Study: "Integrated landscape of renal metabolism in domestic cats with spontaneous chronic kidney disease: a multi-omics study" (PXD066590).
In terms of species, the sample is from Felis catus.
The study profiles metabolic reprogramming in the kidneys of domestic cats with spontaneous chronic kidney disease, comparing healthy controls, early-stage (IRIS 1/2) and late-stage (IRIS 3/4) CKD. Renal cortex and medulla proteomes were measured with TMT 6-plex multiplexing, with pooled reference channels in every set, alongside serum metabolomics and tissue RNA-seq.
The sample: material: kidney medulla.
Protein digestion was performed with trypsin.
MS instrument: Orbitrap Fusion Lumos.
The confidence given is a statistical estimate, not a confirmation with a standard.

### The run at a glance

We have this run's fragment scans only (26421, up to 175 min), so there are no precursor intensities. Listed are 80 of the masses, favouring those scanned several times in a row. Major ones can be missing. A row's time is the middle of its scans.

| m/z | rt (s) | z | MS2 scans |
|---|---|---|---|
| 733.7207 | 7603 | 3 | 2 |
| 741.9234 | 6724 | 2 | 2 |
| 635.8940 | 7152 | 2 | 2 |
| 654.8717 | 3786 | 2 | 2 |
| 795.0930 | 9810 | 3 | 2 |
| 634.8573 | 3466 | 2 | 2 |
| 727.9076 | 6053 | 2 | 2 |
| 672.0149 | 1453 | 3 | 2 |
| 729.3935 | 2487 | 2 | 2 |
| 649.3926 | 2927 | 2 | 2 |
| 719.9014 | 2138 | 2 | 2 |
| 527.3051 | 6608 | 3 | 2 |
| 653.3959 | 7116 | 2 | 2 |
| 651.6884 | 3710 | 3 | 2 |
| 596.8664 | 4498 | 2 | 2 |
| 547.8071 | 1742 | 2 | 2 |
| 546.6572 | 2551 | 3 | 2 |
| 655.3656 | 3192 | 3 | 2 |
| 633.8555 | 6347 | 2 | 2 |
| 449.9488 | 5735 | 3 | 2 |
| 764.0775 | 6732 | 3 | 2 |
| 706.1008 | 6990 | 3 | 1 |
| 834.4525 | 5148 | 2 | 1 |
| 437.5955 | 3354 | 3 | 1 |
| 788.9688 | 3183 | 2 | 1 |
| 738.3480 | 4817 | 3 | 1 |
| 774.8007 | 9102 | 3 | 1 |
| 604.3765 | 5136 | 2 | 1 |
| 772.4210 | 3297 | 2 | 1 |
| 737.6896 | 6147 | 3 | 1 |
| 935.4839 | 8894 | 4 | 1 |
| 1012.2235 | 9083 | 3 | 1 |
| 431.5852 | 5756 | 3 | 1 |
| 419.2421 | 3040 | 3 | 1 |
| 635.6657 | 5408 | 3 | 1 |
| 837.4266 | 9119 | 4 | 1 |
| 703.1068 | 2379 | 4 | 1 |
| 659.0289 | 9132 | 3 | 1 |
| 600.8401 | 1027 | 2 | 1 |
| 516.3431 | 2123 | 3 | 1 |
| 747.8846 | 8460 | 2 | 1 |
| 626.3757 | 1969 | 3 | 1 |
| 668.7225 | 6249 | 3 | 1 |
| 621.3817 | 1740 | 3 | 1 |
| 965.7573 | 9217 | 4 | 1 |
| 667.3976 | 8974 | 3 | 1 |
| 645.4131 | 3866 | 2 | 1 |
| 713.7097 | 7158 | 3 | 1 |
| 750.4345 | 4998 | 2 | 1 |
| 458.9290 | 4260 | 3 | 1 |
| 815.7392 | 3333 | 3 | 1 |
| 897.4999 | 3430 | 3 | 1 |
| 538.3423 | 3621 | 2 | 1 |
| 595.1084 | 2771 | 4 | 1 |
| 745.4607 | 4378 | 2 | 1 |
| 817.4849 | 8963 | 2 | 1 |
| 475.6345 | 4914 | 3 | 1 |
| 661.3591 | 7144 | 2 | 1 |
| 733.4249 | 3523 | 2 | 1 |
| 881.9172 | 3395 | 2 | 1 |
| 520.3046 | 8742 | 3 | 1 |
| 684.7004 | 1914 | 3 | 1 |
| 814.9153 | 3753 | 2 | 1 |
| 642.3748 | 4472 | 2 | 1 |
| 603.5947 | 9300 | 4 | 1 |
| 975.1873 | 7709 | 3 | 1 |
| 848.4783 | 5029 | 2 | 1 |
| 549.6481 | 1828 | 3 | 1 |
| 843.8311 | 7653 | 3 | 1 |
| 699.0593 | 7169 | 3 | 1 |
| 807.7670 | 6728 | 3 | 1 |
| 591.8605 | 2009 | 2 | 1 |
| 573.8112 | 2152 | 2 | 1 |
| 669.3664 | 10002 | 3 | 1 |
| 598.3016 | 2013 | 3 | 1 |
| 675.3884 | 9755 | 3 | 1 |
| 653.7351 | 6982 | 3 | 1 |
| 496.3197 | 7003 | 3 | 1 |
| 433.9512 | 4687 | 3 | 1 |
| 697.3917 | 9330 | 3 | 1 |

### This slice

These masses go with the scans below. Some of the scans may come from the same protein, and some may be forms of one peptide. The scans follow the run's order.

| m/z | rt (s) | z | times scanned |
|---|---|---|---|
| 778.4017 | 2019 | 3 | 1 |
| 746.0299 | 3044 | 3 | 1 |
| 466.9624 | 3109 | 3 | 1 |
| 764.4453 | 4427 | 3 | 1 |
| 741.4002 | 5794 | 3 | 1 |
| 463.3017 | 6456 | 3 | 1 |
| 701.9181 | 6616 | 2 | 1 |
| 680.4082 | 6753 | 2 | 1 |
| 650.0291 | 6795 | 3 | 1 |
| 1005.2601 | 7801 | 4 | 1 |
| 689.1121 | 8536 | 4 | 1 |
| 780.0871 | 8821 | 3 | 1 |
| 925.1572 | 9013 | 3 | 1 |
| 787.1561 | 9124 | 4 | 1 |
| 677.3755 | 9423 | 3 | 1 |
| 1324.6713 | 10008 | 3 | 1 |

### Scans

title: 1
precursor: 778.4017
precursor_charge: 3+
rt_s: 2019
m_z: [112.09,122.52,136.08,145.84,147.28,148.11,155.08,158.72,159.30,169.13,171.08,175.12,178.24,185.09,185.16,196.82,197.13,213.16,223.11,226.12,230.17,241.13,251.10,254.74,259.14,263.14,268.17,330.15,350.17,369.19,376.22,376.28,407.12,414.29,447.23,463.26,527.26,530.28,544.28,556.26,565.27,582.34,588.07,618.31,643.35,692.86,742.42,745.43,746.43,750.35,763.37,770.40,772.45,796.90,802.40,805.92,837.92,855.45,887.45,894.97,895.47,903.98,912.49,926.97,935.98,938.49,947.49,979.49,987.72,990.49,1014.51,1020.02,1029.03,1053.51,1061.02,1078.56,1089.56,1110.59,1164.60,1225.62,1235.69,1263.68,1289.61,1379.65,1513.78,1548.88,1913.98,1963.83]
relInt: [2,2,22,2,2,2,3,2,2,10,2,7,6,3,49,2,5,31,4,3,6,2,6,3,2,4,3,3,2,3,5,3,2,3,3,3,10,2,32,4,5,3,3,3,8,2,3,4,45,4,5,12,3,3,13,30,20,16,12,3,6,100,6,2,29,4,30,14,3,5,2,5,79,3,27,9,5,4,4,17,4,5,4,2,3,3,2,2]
Marked peaks: immonium R-NH3 = 112.09 | immonium Y = 136.08 | y1 = 175.12 | a2 = 185.16 | b2 = 213.16 | y2-NH3 = 259.14 | internal PVA = 268.17 | internal VYS = 350.17 | b3 = 376.22 | y4 = 447.23 | b4 = 463.26 | y5-NH3 = 527.26 | y5 = 544.28 | internal PVAGTR = 582.34 | y6 = 643.35 | y7 = 742.42 | y15-CH4SO++ = 770.40 | y15++ = 802.40 | y16-CH4SO++ = 805.92 | y16++ = 837.92 | y17-CH4SO++ = 855.45 | y17++ = 887.45 | b17++ = 895.47 | y18-CH4SO++ = 903.98 | y9-CH4SO = 912.49 | y18-H2O++ = 926.97 | y18++ = 935.98 | y19-CH4SO++ = 947.49 | y19++ = 979.49 | y20-CH4SO++ = 1029.03 | y20++ = 1061.02 | y12-CH4SO = 1225.62 | y12 = 1289.61
Assignment: IVYSPVAGTRPSESM[Oxidation]VVPGNTR (0.98)

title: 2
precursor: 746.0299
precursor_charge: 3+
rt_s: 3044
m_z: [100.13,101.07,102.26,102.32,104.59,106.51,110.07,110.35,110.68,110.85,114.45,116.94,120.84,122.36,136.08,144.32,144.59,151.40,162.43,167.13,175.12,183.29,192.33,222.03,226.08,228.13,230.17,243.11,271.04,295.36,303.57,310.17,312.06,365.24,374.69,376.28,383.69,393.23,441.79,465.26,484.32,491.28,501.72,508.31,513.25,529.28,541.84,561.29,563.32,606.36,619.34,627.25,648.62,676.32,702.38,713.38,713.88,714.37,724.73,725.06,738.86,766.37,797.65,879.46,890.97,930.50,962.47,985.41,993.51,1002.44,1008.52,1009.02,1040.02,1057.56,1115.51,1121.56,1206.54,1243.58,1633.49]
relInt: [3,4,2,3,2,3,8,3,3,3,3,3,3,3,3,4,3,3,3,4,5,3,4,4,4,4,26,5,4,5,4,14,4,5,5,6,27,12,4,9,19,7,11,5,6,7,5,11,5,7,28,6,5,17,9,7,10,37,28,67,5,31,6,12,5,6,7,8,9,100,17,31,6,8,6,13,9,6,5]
Marked peaks: immonium Q = 101.07 | immonium H = 110.07 | immonium Y = 136.08 | y1 = 175.12 | tag ion = 230.17 | b2 = 491.28 | y8++ = 501.72 | y4 = 513.25 | b3 = 619.34 | internal PNDYH = 627.25 | y5 = 676.32 | b4-CH4SO = 702.38 | b4 = 766.37 | b5 = 879.46 | y8-NH3 = 985.41 | b6 = 993.51 | y8 = 1002.44 | b7-CH4SO = 1057.56 | b7 = 1121.56 | y10 = 1243.58
Assignment: [TMT6plex]-FNQM[Oxidation]LNQIPNDYHSNR (0.99)

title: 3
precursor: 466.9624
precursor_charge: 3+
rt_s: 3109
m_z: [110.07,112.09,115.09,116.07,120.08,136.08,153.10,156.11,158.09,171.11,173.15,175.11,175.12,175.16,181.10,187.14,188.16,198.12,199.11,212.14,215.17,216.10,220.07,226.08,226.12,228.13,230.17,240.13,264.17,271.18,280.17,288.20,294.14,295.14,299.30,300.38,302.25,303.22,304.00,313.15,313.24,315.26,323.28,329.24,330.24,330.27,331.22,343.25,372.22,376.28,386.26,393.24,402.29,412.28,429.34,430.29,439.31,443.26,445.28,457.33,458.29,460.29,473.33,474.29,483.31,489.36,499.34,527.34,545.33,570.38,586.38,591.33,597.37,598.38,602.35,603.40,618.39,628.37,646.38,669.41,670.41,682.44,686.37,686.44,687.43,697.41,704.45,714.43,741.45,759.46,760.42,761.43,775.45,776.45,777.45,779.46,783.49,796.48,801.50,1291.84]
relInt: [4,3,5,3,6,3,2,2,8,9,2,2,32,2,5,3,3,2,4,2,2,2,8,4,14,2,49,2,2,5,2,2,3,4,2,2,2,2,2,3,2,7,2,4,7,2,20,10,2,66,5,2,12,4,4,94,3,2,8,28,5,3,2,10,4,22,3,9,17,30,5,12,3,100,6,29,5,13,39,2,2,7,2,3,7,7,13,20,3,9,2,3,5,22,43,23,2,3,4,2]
Marked peaks: tag ion = 230.17 | internal PTN-H2O = 295.14 | a1 = 303.22 | internal PTN = 313.15 | b1 = 331.22 | y1 = 376.28 | a2 = 402.29 | b2-H2O = 412.28 | b2 = 430.29 | y2 = 489.36 | a3 = 499.34 | b3 = 527.34 | a4 = 570.38 | y3-NH3 = 586.38 | b4 = 598.38 | y3 = 603.40 | y4-H2O = 686.44 | y4-NH3 = 687.43 | y4 = 704.45 | y5-H2O = 783.49 | b6 = 796.48 | y5 = 801.50
Assignment: [TMT6plex]-TVPAPTNLK[TMT6plex] (0.99)

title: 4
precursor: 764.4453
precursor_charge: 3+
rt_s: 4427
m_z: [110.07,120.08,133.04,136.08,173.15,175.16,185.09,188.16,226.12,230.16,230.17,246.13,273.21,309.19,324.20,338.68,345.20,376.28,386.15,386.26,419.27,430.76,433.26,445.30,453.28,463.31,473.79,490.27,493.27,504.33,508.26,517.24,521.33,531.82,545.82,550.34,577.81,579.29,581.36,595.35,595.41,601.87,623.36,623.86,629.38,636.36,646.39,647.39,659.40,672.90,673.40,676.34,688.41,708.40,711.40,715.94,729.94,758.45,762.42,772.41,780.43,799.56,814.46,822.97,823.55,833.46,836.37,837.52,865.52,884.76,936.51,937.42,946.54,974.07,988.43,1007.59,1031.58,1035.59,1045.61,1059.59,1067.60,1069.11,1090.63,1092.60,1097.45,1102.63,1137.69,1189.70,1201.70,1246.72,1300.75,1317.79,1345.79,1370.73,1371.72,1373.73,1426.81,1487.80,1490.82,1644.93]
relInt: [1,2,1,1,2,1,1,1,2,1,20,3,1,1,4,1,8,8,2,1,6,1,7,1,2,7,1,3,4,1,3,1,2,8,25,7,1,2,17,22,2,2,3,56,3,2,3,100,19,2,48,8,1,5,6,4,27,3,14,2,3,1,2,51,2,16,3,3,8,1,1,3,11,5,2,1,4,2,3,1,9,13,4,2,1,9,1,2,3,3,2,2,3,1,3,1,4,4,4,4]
Marked peaks: immonium Y = 136.08 | internal PS = 185.09 | internal PQ = 226.12 | tag ion = 230.17 | y4++ = 324.20 | b1 = 345.20 | y1 = 376.28 | b3++ = 433.26 | y2-H2O = 445.30 | y2 = 463.31 | b2 = 508.26 | internal YK[TMT6plex] = 521.33 | b5++ = 545.82 | y3 = 550.34 | b6++ = 595.35 | b7++ = 623.86 | y4-H2O = 629.38 | y4 = 647.39 | b8++ = 673.40 | b9++ = 729.94 | precursor-H2O+++ = 758.45 | y5 = 762.42 | b11-NH3++ = 814.46 | b11++ = 822.97 | y6 = 833.46 | a3 = 837.52 | b3 = 865.52 | y7 = 946.54 | y14++ = 974.07 | y8 = 1045.61 | b5 = 1090.63 | y9 = 1102.63 | b6 = 1189.70 | y10 = 1201.70 | b7 = 1246.72 | a8 = 1317.79 | b8 = 1345.79 | y12 = 1426.81 | b11 = 1644.93
Assignment: [TMT6plex]-DYK[TMT6plex]PQVGVIADPSSK[TMT6plex] (0.99)

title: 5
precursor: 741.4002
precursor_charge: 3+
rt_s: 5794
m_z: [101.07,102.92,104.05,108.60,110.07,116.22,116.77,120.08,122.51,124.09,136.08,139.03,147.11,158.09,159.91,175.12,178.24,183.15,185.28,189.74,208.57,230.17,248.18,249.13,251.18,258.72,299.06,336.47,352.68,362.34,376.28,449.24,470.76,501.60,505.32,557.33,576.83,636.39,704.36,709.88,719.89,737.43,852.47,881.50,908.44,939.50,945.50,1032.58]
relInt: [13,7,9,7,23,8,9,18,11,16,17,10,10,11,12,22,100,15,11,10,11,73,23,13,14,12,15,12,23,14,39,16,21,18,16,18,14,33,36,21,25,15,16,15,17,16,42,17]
Marked peaks: immonium Q = 101.07 | immonium M = 104.05 | immonium Y = 136.08 | tag ion = 230.17 | y1 = 376.28 | b3 = 557.33 | y3 = 636.39 | b4 = 704.36 | y5 = 852.47 | b6-CH4SO = 881.50 | y6 = 939.50 | b6 = 945.50
Assignment: [TMT6plex]-NNVM[Oxidation]LQPLQSDTPYK[TMT6plex] (0.99)

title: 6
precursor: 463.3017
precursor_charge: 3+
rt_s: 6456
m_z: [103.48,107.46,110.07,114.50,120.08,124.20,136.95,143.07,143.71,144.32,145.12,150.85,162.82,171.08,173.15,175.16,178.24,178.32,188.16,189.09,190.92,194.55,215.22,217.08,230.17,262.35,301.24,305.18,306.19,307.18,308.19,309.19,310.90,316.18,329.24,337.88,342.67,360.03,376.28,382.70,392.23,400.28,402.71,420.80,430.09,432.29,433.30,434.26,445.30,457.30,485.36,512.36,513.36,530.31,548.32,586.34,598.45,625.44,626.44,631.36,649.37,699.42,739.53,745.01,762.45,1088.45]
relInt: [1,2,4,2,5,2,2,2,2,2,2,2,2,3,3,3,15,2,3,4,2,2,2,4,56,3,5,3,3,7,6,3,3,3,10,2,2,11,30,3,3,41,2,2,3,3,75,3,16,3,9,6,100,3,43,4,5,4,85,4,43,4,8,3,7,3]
Marked peaks: internal TD-CO = 189.09 | internal TD = 217.08 | tag ion = 230.17 | a1 = 301.24 | y4-H2O++ = 316.18 | b1 = 329.24 | y1 = 376.28 | b2 = 400.28 | y2 = 433.30 | precursor-H2O+++ = 457.30 | a3 = 485.36 | b3 = 513.36 | y3-H2O = 530.31 | y3 = 548.32 | a4 = 598.45 | b4 = 626.44 | y4-H2O = 631.36 | y4 = 649.37 | b5 = 739.53 | y5 = 762.45
Assignment: [TMT6plex]-VAIIITDGK[TMT6plex] (0.99)

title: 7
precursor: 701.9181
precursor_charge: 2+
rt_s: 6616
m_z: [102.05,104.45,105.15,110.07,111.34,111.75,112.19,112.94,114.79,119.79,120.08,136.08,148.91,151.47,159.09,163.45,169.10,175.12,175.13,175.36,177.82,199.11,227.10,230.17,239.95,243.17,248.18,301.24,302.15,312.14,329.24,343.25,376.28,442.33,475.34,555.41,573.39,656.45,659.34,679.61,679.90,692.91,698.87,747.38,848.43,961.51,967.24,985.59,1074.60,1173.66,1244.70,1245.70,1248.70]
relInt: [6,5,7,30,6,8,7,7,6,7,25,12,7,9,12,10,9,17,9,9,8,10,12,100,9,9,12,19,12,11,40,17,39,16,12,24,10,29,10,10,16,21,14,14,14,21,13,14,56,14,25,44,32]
Marked peaks: y1 = 175.12 | tag ion = 230.17 | a1 = 301.24 | y3-NH3 = 302.15 | b1 = 329.24 | b2 = 442.33 | b3 = 555.41 | b4 = 656.45 | precursor-H2O++ = 692.91 | y7 = 747.38 | y8 = 848.43 | y9 = 961.51 | b7 = 985.59 | y10 = 1074.60
Assignment: [TMT6plex]-VLLTPMTVGSR (0.99)

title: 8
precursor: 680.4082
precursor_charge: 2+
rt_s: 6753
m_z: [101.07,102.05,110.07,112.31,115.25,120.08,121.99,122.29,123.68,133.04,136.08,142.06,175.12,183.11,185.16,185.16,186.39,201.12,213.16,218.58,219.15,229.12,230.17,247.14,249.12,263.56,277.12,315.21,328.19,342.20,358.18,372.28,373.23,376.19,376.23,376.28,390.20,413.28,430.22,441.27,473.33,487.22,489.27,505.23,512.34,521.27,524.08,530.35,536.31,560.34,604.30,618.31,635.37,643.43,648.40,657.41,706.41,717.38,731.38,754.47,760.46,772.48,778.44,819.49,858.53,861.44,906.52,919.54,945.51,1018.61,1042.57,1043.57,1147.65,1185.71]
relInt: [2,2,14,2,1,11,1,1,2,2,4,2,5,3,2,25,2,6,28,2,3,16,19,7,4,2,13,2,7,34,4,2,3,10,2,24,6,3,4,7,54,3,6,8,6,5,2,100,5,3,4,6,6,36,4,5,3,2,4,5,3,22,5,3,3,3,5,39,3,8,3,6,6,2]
Marked peaks: immonium E = 102.05 | immonium F = 120.08 | a2 = 185.16 | internal VE-CO = 201.12 | b2 = 213.16 | internal VF-CO = 219.15 | internal VE = 229.12 | tag ion = 230.17 | internal VF = 247.14 | internal FE-CO = 249.12 | internal FE = 277.12 | internal VEV = 328.19 | b3 = 342.20 | internal EVF-H2O = 358.18 | internal EVF = 376.19 | y1 = 376.28 | internal FEI = 390.20 | a4 = 413.28 | b4 = 441.27 | y2 = 473.33 | internal VFEI = 489.27 | internal EVFE = 505.23 | y3-H2O = 512.34 | y3 = 530.35 | y4 = 643.43 | b6 = 717.38 | y5-H2O = 754.47 | y5 = 772.48 | y6 = 919.54 | y7 = 1018.61 | y8 = 1147.65
Assignment: IVEVFEIGPK[TMT6plex] (0.99)

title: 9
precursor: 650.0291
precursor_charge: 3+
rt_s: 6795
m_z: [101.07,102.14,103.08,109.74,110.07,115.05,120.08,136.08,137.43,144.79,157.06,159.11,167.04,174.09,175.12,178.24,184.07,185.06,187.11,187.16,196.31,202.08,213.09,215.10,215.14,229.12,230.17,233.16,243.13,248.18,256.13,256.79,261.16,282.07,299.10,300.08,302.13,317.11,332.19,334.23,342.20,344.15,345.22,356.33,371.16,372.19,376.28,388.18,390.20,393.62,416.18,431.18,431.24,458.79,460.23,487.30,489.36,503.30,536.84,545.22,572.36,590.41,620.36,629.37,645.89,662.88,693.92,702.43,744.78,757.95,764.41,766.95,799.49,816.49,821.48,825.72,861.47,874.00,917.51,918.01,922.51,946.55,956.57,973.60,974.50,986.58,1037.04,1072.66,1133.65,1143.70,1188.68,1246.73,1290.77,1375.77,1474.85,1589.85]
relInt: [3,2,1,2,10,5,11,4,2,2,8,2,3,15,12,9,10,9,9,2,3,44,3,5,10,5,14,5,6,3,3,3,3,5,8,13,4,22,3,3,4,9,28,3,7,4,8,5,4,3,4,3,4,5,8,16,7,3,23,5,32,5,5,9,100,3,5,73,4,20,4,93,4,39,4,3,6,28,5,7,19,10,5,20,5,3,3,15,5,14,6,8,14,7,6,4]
Marked peaks: immonium F = 120.08 | a2 = 174.09 | y1 = 175.12 | b2-H2O = 184.07 | b2-NH3 = 185.06 | internal DV-CO = 187.11 | b2 = 202.08 | internal DV = 215.10 | internal EI-CO = 215.14 | internal VE = 229.12 | tag ion = 230.17 | internal IF-CO = 233.16 | internal EI = 243.13 | internal IF = 261.16 | b3-H2O = 299.10 | b3-NH3 = 300.08 | internal SDV = 302.13 | b3 = 317.11 | internal IFA = 332.19 | internal VEI = 342.20 | internal DVE = 344.15 | y3 = 345.22 | internal EIF-H2O = 372.19 | a4 = 388.18 | internal EIF = 390.20 | b4 = 416.18 | internal SDVE = 431.18 | y6++ = 458.79 | y7++ = 487.30 | y8++ = 536.84 | b5 = 545.22 | y9++ = 572.36 | y10++ = 645.89 | y11-NH3++ = 693.92 | y11++ = 702.43 | y12-H2O++ = 757.95 | y12++ = 766.95 | y13++ = 816.49 | y14++ = 874.00 | y15++ = 917.51 | y15++ isotope = 918.01 | y7-NH3 = 956.57 | y7 = 973.60 | y8 = 1072.66 | y9 = 1143.70 | y10 = 1290.77
Assignment: NSDVEIFAVGVK[TMT6plex]DAVR (0.99)

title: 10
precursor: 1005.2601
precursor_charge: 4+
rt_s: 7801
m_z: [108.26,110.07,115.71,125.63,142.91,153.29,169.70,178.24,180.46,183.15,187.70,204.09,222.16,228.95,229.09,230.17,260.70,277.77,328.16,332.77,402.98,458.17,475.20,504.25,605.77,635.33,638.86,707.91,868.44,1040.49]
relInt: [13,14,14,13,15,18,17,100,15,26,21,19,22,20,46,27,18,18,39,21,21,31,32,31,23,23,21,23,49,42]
Marked peaks: immonium H = 110.07 | b2 = 229.09 | tag ion = 230.17 | b3 = 328.16 | b4-NH3 = 458.17 | b4 = 475.20 | y5 = 504.25 | y9 = 868.44 | y11 = 1040.49
Assignment: NNVM[Oxidation]LQPLQSDTPYK[TMT6plex]ITVIAVYEDGDGGHLTGNGR (0.60)

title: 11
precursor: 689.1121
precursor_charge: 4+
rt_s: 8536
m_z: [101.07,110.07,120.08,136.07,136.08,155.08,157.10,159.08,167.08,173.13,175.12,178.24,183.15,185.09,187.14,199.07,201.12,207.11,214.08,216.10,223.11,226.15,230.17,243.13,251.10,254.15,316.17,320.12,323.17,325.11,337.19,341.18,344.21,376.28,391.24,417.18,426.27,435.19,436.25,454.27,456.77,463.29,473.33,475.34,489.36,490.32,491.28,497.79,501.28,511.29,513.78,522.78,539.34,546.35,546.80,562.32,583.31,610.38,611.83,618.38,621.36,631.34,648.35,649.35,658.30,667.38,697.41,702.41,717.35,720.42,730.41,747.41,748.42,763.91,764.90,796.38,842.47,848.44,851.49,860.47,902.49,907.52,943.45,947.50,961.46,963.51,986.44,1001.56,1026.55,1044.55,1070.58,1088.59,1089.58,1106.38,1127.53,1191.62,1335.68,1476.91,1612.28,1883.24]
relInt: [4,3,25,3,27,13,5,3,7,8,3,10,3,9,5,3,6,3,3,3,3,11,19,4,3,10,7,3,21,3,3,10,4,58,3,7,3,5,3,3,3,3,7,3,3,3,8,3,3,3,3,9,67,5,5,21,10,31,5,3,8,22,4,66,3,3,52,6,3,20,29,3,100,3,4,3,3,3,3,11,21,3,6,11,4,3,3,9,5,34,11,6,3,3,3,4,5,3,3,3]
Marked peaks: immonium F = 120.08 | immonium Y = 136.08 | internal PG = 155.08 | internal GV = 157.10 | internal AS = 159.08 | internal PS-H2O = 167.08 | internal SL-CO = 173.13 | internal PS = 185.09 | internal SL = 201.12 | internal SY-CO = 223.11 | tag ion = 230.17 | internal LE = 243.13 | internal SY = 251.10 | internal VPG = 254.15 | internal SVPG = 341.18 | b1 = 344.21 | y1 = 376.28 | internal PSYS = 435.19 | internal PGVSL = 454.27 | a2 = 463.29 | b2 = 491.28 | y7-H2O++ = 513.78 | y7++ = 522.78 | y2 = 539.34 | b3 = 562.32 | internal PGVSLE = 583.31 | y3 = 610.38 | a4 = 621.36 | b4-H2O = 631.34 | b4 = 649.35 | y4 = 697.41 | a5 = 720.42 | b5-H2O = 730.41 | b5 = 748.42 | y5-H2O = 842.47 | y5 = 860.47 | b7 = 902.49 | y6 = 947.50 | b8 = 1001.56 | y7-H2O = 1026.55 | y7 = 1044.55 | b9-H2O = 1070.58 | b9 = 1088.59 | y8 = 1191.62 | y10 = 1335.68
Assignment: [TMT6plex]-NFASVPGVSLESGSFPSYSAYK[TMT6plex] with an M+1 precursor (0.99)

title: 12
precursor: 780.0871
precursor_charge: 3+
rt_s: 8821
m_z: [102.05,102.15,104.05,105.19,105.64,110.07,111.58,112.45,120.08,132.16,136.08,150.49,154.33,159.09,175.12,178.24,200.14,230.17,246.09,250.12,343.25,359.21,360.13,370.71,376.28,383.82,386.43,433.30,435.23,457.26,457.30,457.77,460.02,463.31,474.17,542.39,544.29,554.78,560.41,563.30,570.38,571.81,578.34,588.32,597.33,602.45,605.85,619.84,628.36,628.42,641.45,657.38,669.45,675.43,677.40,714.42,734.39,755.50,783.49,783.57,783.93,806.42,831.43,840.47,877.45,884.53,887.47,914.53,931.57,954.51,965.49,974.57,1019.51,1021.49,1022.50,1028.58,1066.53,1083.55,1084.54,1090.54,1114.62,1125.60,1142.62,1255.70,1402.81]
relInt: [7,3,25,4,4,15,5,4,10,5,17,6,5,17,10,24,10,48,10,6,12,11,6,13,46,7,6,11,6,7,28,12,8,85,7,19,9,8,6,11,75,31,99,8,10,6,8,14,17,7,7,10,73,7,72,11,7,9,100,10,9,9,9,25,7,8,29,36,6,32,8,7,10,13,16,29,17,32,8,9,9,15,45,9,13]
Marked peaks: immonium E = 102.05 | immonium M = 104.05 | immonium Y = 136.08 | tag ion = 230.17 | internal NM = 246.09 | b1 = 343.25 | internal NMN = 360.13 | y1 = 376.28 | b2 = 457.30 | y2 = 463.31 | internal NMNN = 474.17 | a3 = 542.39 | b3 = 570.38 | y3 = 578.34 | a4 = 641.45 | b4 = 669.45 | y4 = 677.40 | a5 = 755.50 | b5 = 783.49 | y5 = 840.47 | b6 = 914.53 | y6 = 954.51 | b7 = 1028.58 | y7-NH3 = 1066.53 | y7 = 1083.55 | a8 = 1114.62 | b8-NH3 = 1125.60 | b8 = 1142.62 | b9 = 1255.70
Assignment: [TMT6plex]-LNLVNMNNIENYVDSK[TMT6plex] (0.99)

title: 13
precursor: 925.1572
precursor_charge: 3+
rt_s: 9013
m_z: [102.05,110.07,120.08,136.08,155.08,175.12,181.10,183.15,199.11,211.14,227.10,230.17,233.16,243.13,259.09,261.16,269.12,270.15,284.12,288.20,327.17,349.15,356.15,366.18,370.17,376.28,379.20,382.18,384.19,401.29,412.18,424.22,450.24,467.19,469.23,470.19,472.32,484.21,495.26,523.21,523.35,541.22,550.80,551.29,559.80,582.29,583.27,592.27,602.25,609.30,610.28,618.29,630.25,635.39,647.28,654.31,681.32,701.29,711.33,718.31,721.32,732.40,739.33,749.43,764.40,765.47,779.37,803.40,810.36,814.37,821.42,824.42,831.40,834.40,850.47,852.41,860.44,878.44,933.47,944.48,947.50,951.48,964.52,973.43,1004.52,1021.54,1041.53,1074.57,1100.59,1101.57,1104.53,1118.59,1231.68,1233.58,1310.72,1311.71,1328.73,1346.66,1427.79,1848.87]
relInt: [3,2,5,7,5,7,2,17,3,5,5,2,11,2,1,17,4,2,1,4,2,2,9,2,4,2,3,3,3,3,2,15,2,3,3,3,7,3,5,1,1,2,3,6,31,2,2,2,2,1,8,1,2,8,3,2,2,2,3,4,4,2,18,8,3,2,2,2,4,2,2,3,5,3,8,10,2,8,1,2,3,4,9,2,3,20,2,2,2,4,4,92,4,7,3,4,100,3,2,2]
Marked peaks: immonium E = 102.05 | immonium F = 120.08 | immonium Y = 136.08 | internal GP = 155.08 | y1 = 175.12 | internal PT-H2O = 181.10 | internal PI-CO = 183.15 | internal PT = 199.11 | internal PI = 211.14 | internal PE = 227.10 | a2 = 233.16 | internal EL = 243.13 | internal EE = 259.09 | b2 = 261.16 | internal PGN = 269.12 | internal APT = 270.15 | internal GPE = 284.12 | y2 = 288.20 | internal PTAG = 327.17 | internal NYA = 349.15 | internal PEE = 356.15 | internal PGNT = 370.17 | internal FYA = 382.18 | internal PTAGG = 384.19 | y3 = 401.29 | b3 = 424.22 | internal PEEL = 469.23 | y4 = 472.32 | internal PGNTN = 484.21 | b4 = 495.26 | y10-H2O++ = 550.80 | y10-NH3++ = 551.29 | y10++ = 559.80 | y5 = 635.39 | internal PGNTNY = 647.28 | y6-NH3 = 732.40 | y6 = 749.43 | b7 = 764.40 | b8-H2O = 803.40 | b8 = 821.42 | y7 = 850.47 | b9 = 878.44 | y8-NH3 = 947.50 | y8 = 964.52 | y9-NH3 = 1004.52 | y9 = 1021.54 | y10-H2O = 1100.59 | y10-NH3 = 1101.57 | b11 = 1104.53 | y10 = 1118.59 | y11 = 1231.68 | b12 = 1233.58 | y12-H2O = 1310.72 | y12-NH3 = 1311.71 | y12 = 1328.73 | b13 = 1346.66 | y13 = 1427.79
Assignment: LFYAPTAGGPEELVPIPGNTNYAILR (0.99)

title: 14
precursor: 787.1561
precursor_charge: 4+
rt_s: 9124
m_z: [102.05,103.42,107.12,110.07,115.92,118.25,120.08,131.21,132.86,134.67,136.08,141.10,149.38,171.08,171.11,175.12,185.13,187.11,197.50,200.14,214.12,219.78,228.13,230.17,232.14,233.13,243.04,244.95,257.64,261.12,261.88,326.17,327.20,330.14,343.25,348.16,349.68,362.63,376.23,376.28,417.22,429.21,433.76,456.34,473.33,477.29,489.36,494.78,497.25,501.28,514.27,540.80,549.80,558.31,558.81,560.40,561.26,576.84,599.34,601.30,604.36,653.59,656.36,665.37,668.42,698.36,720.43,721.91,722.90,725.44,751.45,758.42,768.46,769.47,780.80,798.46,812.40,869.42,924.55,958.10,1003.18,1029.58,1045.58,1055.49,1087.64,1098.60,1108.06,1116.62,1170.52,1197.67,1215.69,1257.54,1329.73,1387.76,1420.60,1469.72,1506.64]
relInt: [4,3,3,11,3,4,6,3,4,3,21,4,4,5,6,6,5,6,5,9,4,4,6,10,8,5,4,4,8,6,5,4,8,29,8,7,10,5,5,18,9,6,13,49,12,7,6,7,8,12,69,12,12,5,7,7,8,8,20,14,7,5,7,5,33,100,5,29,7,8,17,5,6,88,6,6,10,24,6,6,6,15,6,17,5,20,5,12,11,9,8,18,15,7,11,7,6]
Marked peaks: immonium E = 102.05 | immonium Y = 136.08 | internal VA = 171.11 | y1 = 175.12 | internal AL = 185.13 | internal SV = 187.11 | internal NI-CO = 200.14 | internal VN = 214.12 | internal NI = 228.13 | tag ion = 230.17 | y2 = 232.14 | internal PY-CO = 233.13 | y5++ = 257.64 | internal PY = 261.12 | internal VNI = 327.20 | internal PYS-H2O = 330.14 | b1 = 343.25 | internal PYS = 348.16 | y7++ = 349.68 | y4 = 417.22 | b2 = 456.34 | y5-NH3 = 497.25 | y5 = 514.27 | internal PYSVN = 561.26 | y6 = 601.30 | b4 = 668.42 | y7 = 698.36 | b5-H2O = 751.45 | b5 = 769.47 | y8 = 812.40 | y9 = 869.42 | b7 = 1029.58 | y11 = 1055.49 | b8-H2O = 1098.60 | b8 = 1116.62 | y12 = 1170.52 | b9-H2O = 1197.67 | b9 = 1215.69 | y13 = 1257.54 | b10 = 1329.73 | y14 = 1420.60
Assignment: [TMT6plex]-LIPDTPYSVNIVALYSDGEGNPSPGQGR (0.99)

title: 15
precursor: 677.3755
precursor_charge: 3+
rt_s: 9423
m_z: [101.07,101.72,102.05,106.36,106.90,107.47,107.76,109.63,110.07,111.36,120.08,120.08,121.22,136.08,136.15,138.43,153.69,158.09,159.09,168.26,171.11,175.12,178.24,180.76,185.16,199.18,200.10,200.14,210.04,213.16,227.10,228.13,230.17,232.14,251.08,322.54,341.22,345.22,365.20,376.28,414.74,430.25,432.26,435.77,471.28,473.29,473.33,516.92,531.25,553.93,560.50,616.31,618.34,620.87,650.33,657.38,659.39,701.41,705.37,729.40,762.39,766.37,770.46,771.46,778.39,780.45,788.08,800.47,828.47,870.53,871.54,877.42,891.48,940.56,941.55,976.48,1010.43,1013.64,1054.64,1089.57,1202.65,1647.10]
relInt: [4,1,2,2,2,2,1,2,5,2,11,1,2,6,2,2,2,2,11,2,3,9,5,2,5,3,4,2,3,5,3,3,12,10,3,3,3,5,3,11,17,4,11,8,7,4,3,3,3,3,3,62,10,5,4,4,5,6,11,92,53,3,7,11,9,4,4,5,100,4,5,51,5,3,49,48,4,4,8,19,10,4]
Marked peaks: immonium E = 102.05 | y1-NH3 = 158.09 | immonium W = 159.09 | internal IG = 171.11 | y1 = 175.12 | internal IV-CO = 185.16 | internal IV = 213.16 | tag ion = 230.17 | y2 = 232.14 | y3 = 345.22 | b2 = 430.25 | y4 = 432.26 | a3 = 473.29 | b4 = 616.31 | y5 = 618.34 | a5 = 701.41 | y6 = 705.37 | b5 = 729.40 | y7 = 762.39 | a6 = 800.47 | b6 = 828.47 | y8 = 877.42 | b7 = 941.55 | y9 = 976.48 | b8 = 1054.64 | y10 = 1089.57 | y11 = 1202.65
Assignment: [TMT6plex]-AEADIVLLVDGSWSIGR (0.99)

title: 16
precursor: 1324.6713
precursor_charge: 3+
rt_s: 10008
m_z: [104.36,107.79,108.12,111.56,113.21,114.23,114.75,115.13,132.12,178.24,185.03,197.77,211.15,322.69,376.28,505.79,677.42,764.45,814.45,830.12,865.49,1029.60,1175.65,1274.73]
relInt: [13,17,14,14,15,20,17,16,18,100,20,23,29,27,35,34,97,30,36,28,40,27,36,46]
Marked peaks: internal PL = 211.15 | y1 = 376.28 | y4 = 677.42 | y5 = 764.45 | b5 = 814.45 | y6 = 865.49 | b8 = 1175.65 | b9 = 1274.73
Assignment: [TMT6plex]-IEDNLITFVC[Carbamidomethyl]ETATSSC[Carbamidomethyl]PLIYLDGYTSPGFK[TMT6plex] with an M+2 precursor (0.60)

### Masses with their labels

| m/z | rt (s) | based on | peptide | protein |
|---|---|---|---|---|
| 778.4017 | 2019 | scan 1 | IVYSPVAGTRPSESM[Oxidation]VVPGNTR | COL12A1 |
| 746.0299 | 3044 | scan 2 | [TMT6plex]-FNQM[Oxidation]LNQIPNDYHSNR | COL12A1 |
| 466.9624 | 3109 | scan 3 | [TMT6plex]-TVPAPTNLK[TMT6plex] | COL12A1 |
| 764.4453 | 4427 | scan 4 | [TMT6plex]-DYK[TMT6plex]PQVGVIADPSSK[TMT6plex] | COL12A1 |
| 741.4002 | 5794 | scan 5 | [TMT6plex]-NNVM[Oxidation]LQPLQSDTPYK[TMT6plex] | COL12A1 |
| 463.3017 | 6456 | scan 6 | [TMT6plex]-VAIIITDGK[TMT6plex] | COL12A1 |
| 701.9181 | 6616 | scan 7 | [TMT6plex]-VLLTPMTVGSR | COL12A1 |
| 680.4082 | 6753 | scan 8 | IVEVFEIGPK[TMT6plex] | COL12A1 |
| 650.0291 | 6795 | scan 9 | NSDVEIFAVGVK[TMT6plex]DAVR | COL12A1 |
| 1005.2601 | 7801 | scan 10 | NNVM[Oxidation]LQPLQSDTPYK[TMT6plex]ITVIAVYEDGDGGHLTGNGR (uncertain) | COL12A1, if the peptide is right |
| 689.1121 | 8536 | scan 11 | [TMT6plex]-NFASVPGVSLESGSFPSYSAYK[TMT6plex] with an M+1 precursor | COL12A1 |
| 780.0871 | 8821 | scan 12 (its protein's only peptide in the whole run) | [TMT6plex]-LNLVNMNNIENYVDSK[TMT6plex] | FGL2 (rests on one peptide) |
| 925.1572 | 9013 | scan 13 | LFYAPTAGGPEELVPIPGNTNYAILR | COL12A1 |
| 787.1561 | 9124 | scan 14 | [TMT6plex]-LIPDTPYSVNIVALYSDGEGNPSPGQGR | COL12A1 |
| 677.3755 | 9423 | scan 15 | [TMT6plex]-AEADIVLLVDGSWSIGR | COL12A1 |
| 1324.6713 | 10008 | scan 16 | [TMT6plex]-IEDNLITFVC[Carbamidomethyl]ETATSSC[Carbamidomethyl]PLIYLDGYTSPGFK[TMT6plex] with an M+2 precursor (uncertain) | COL12A1, if the peptide is right |

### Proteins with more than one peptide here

- Scans 1, 2, 3, 4, 5, 6, 7, 8, 9, 11, 13, 14 and 15: 13 peptides of Collagen type XII alpha 1 chain (COL12A1, A0ABI7XGY5). These scans cover residues 244-252, 366-376, 566-581, 1196-1212, 1225-1234, 1653-1661, 1875-1900, 1965-1986, 1993-2020, 2077-2091, 2532-2553, 2602-2616 and 2922-2937 of its 3062 residues. Scans 10 and 16 may belong here too.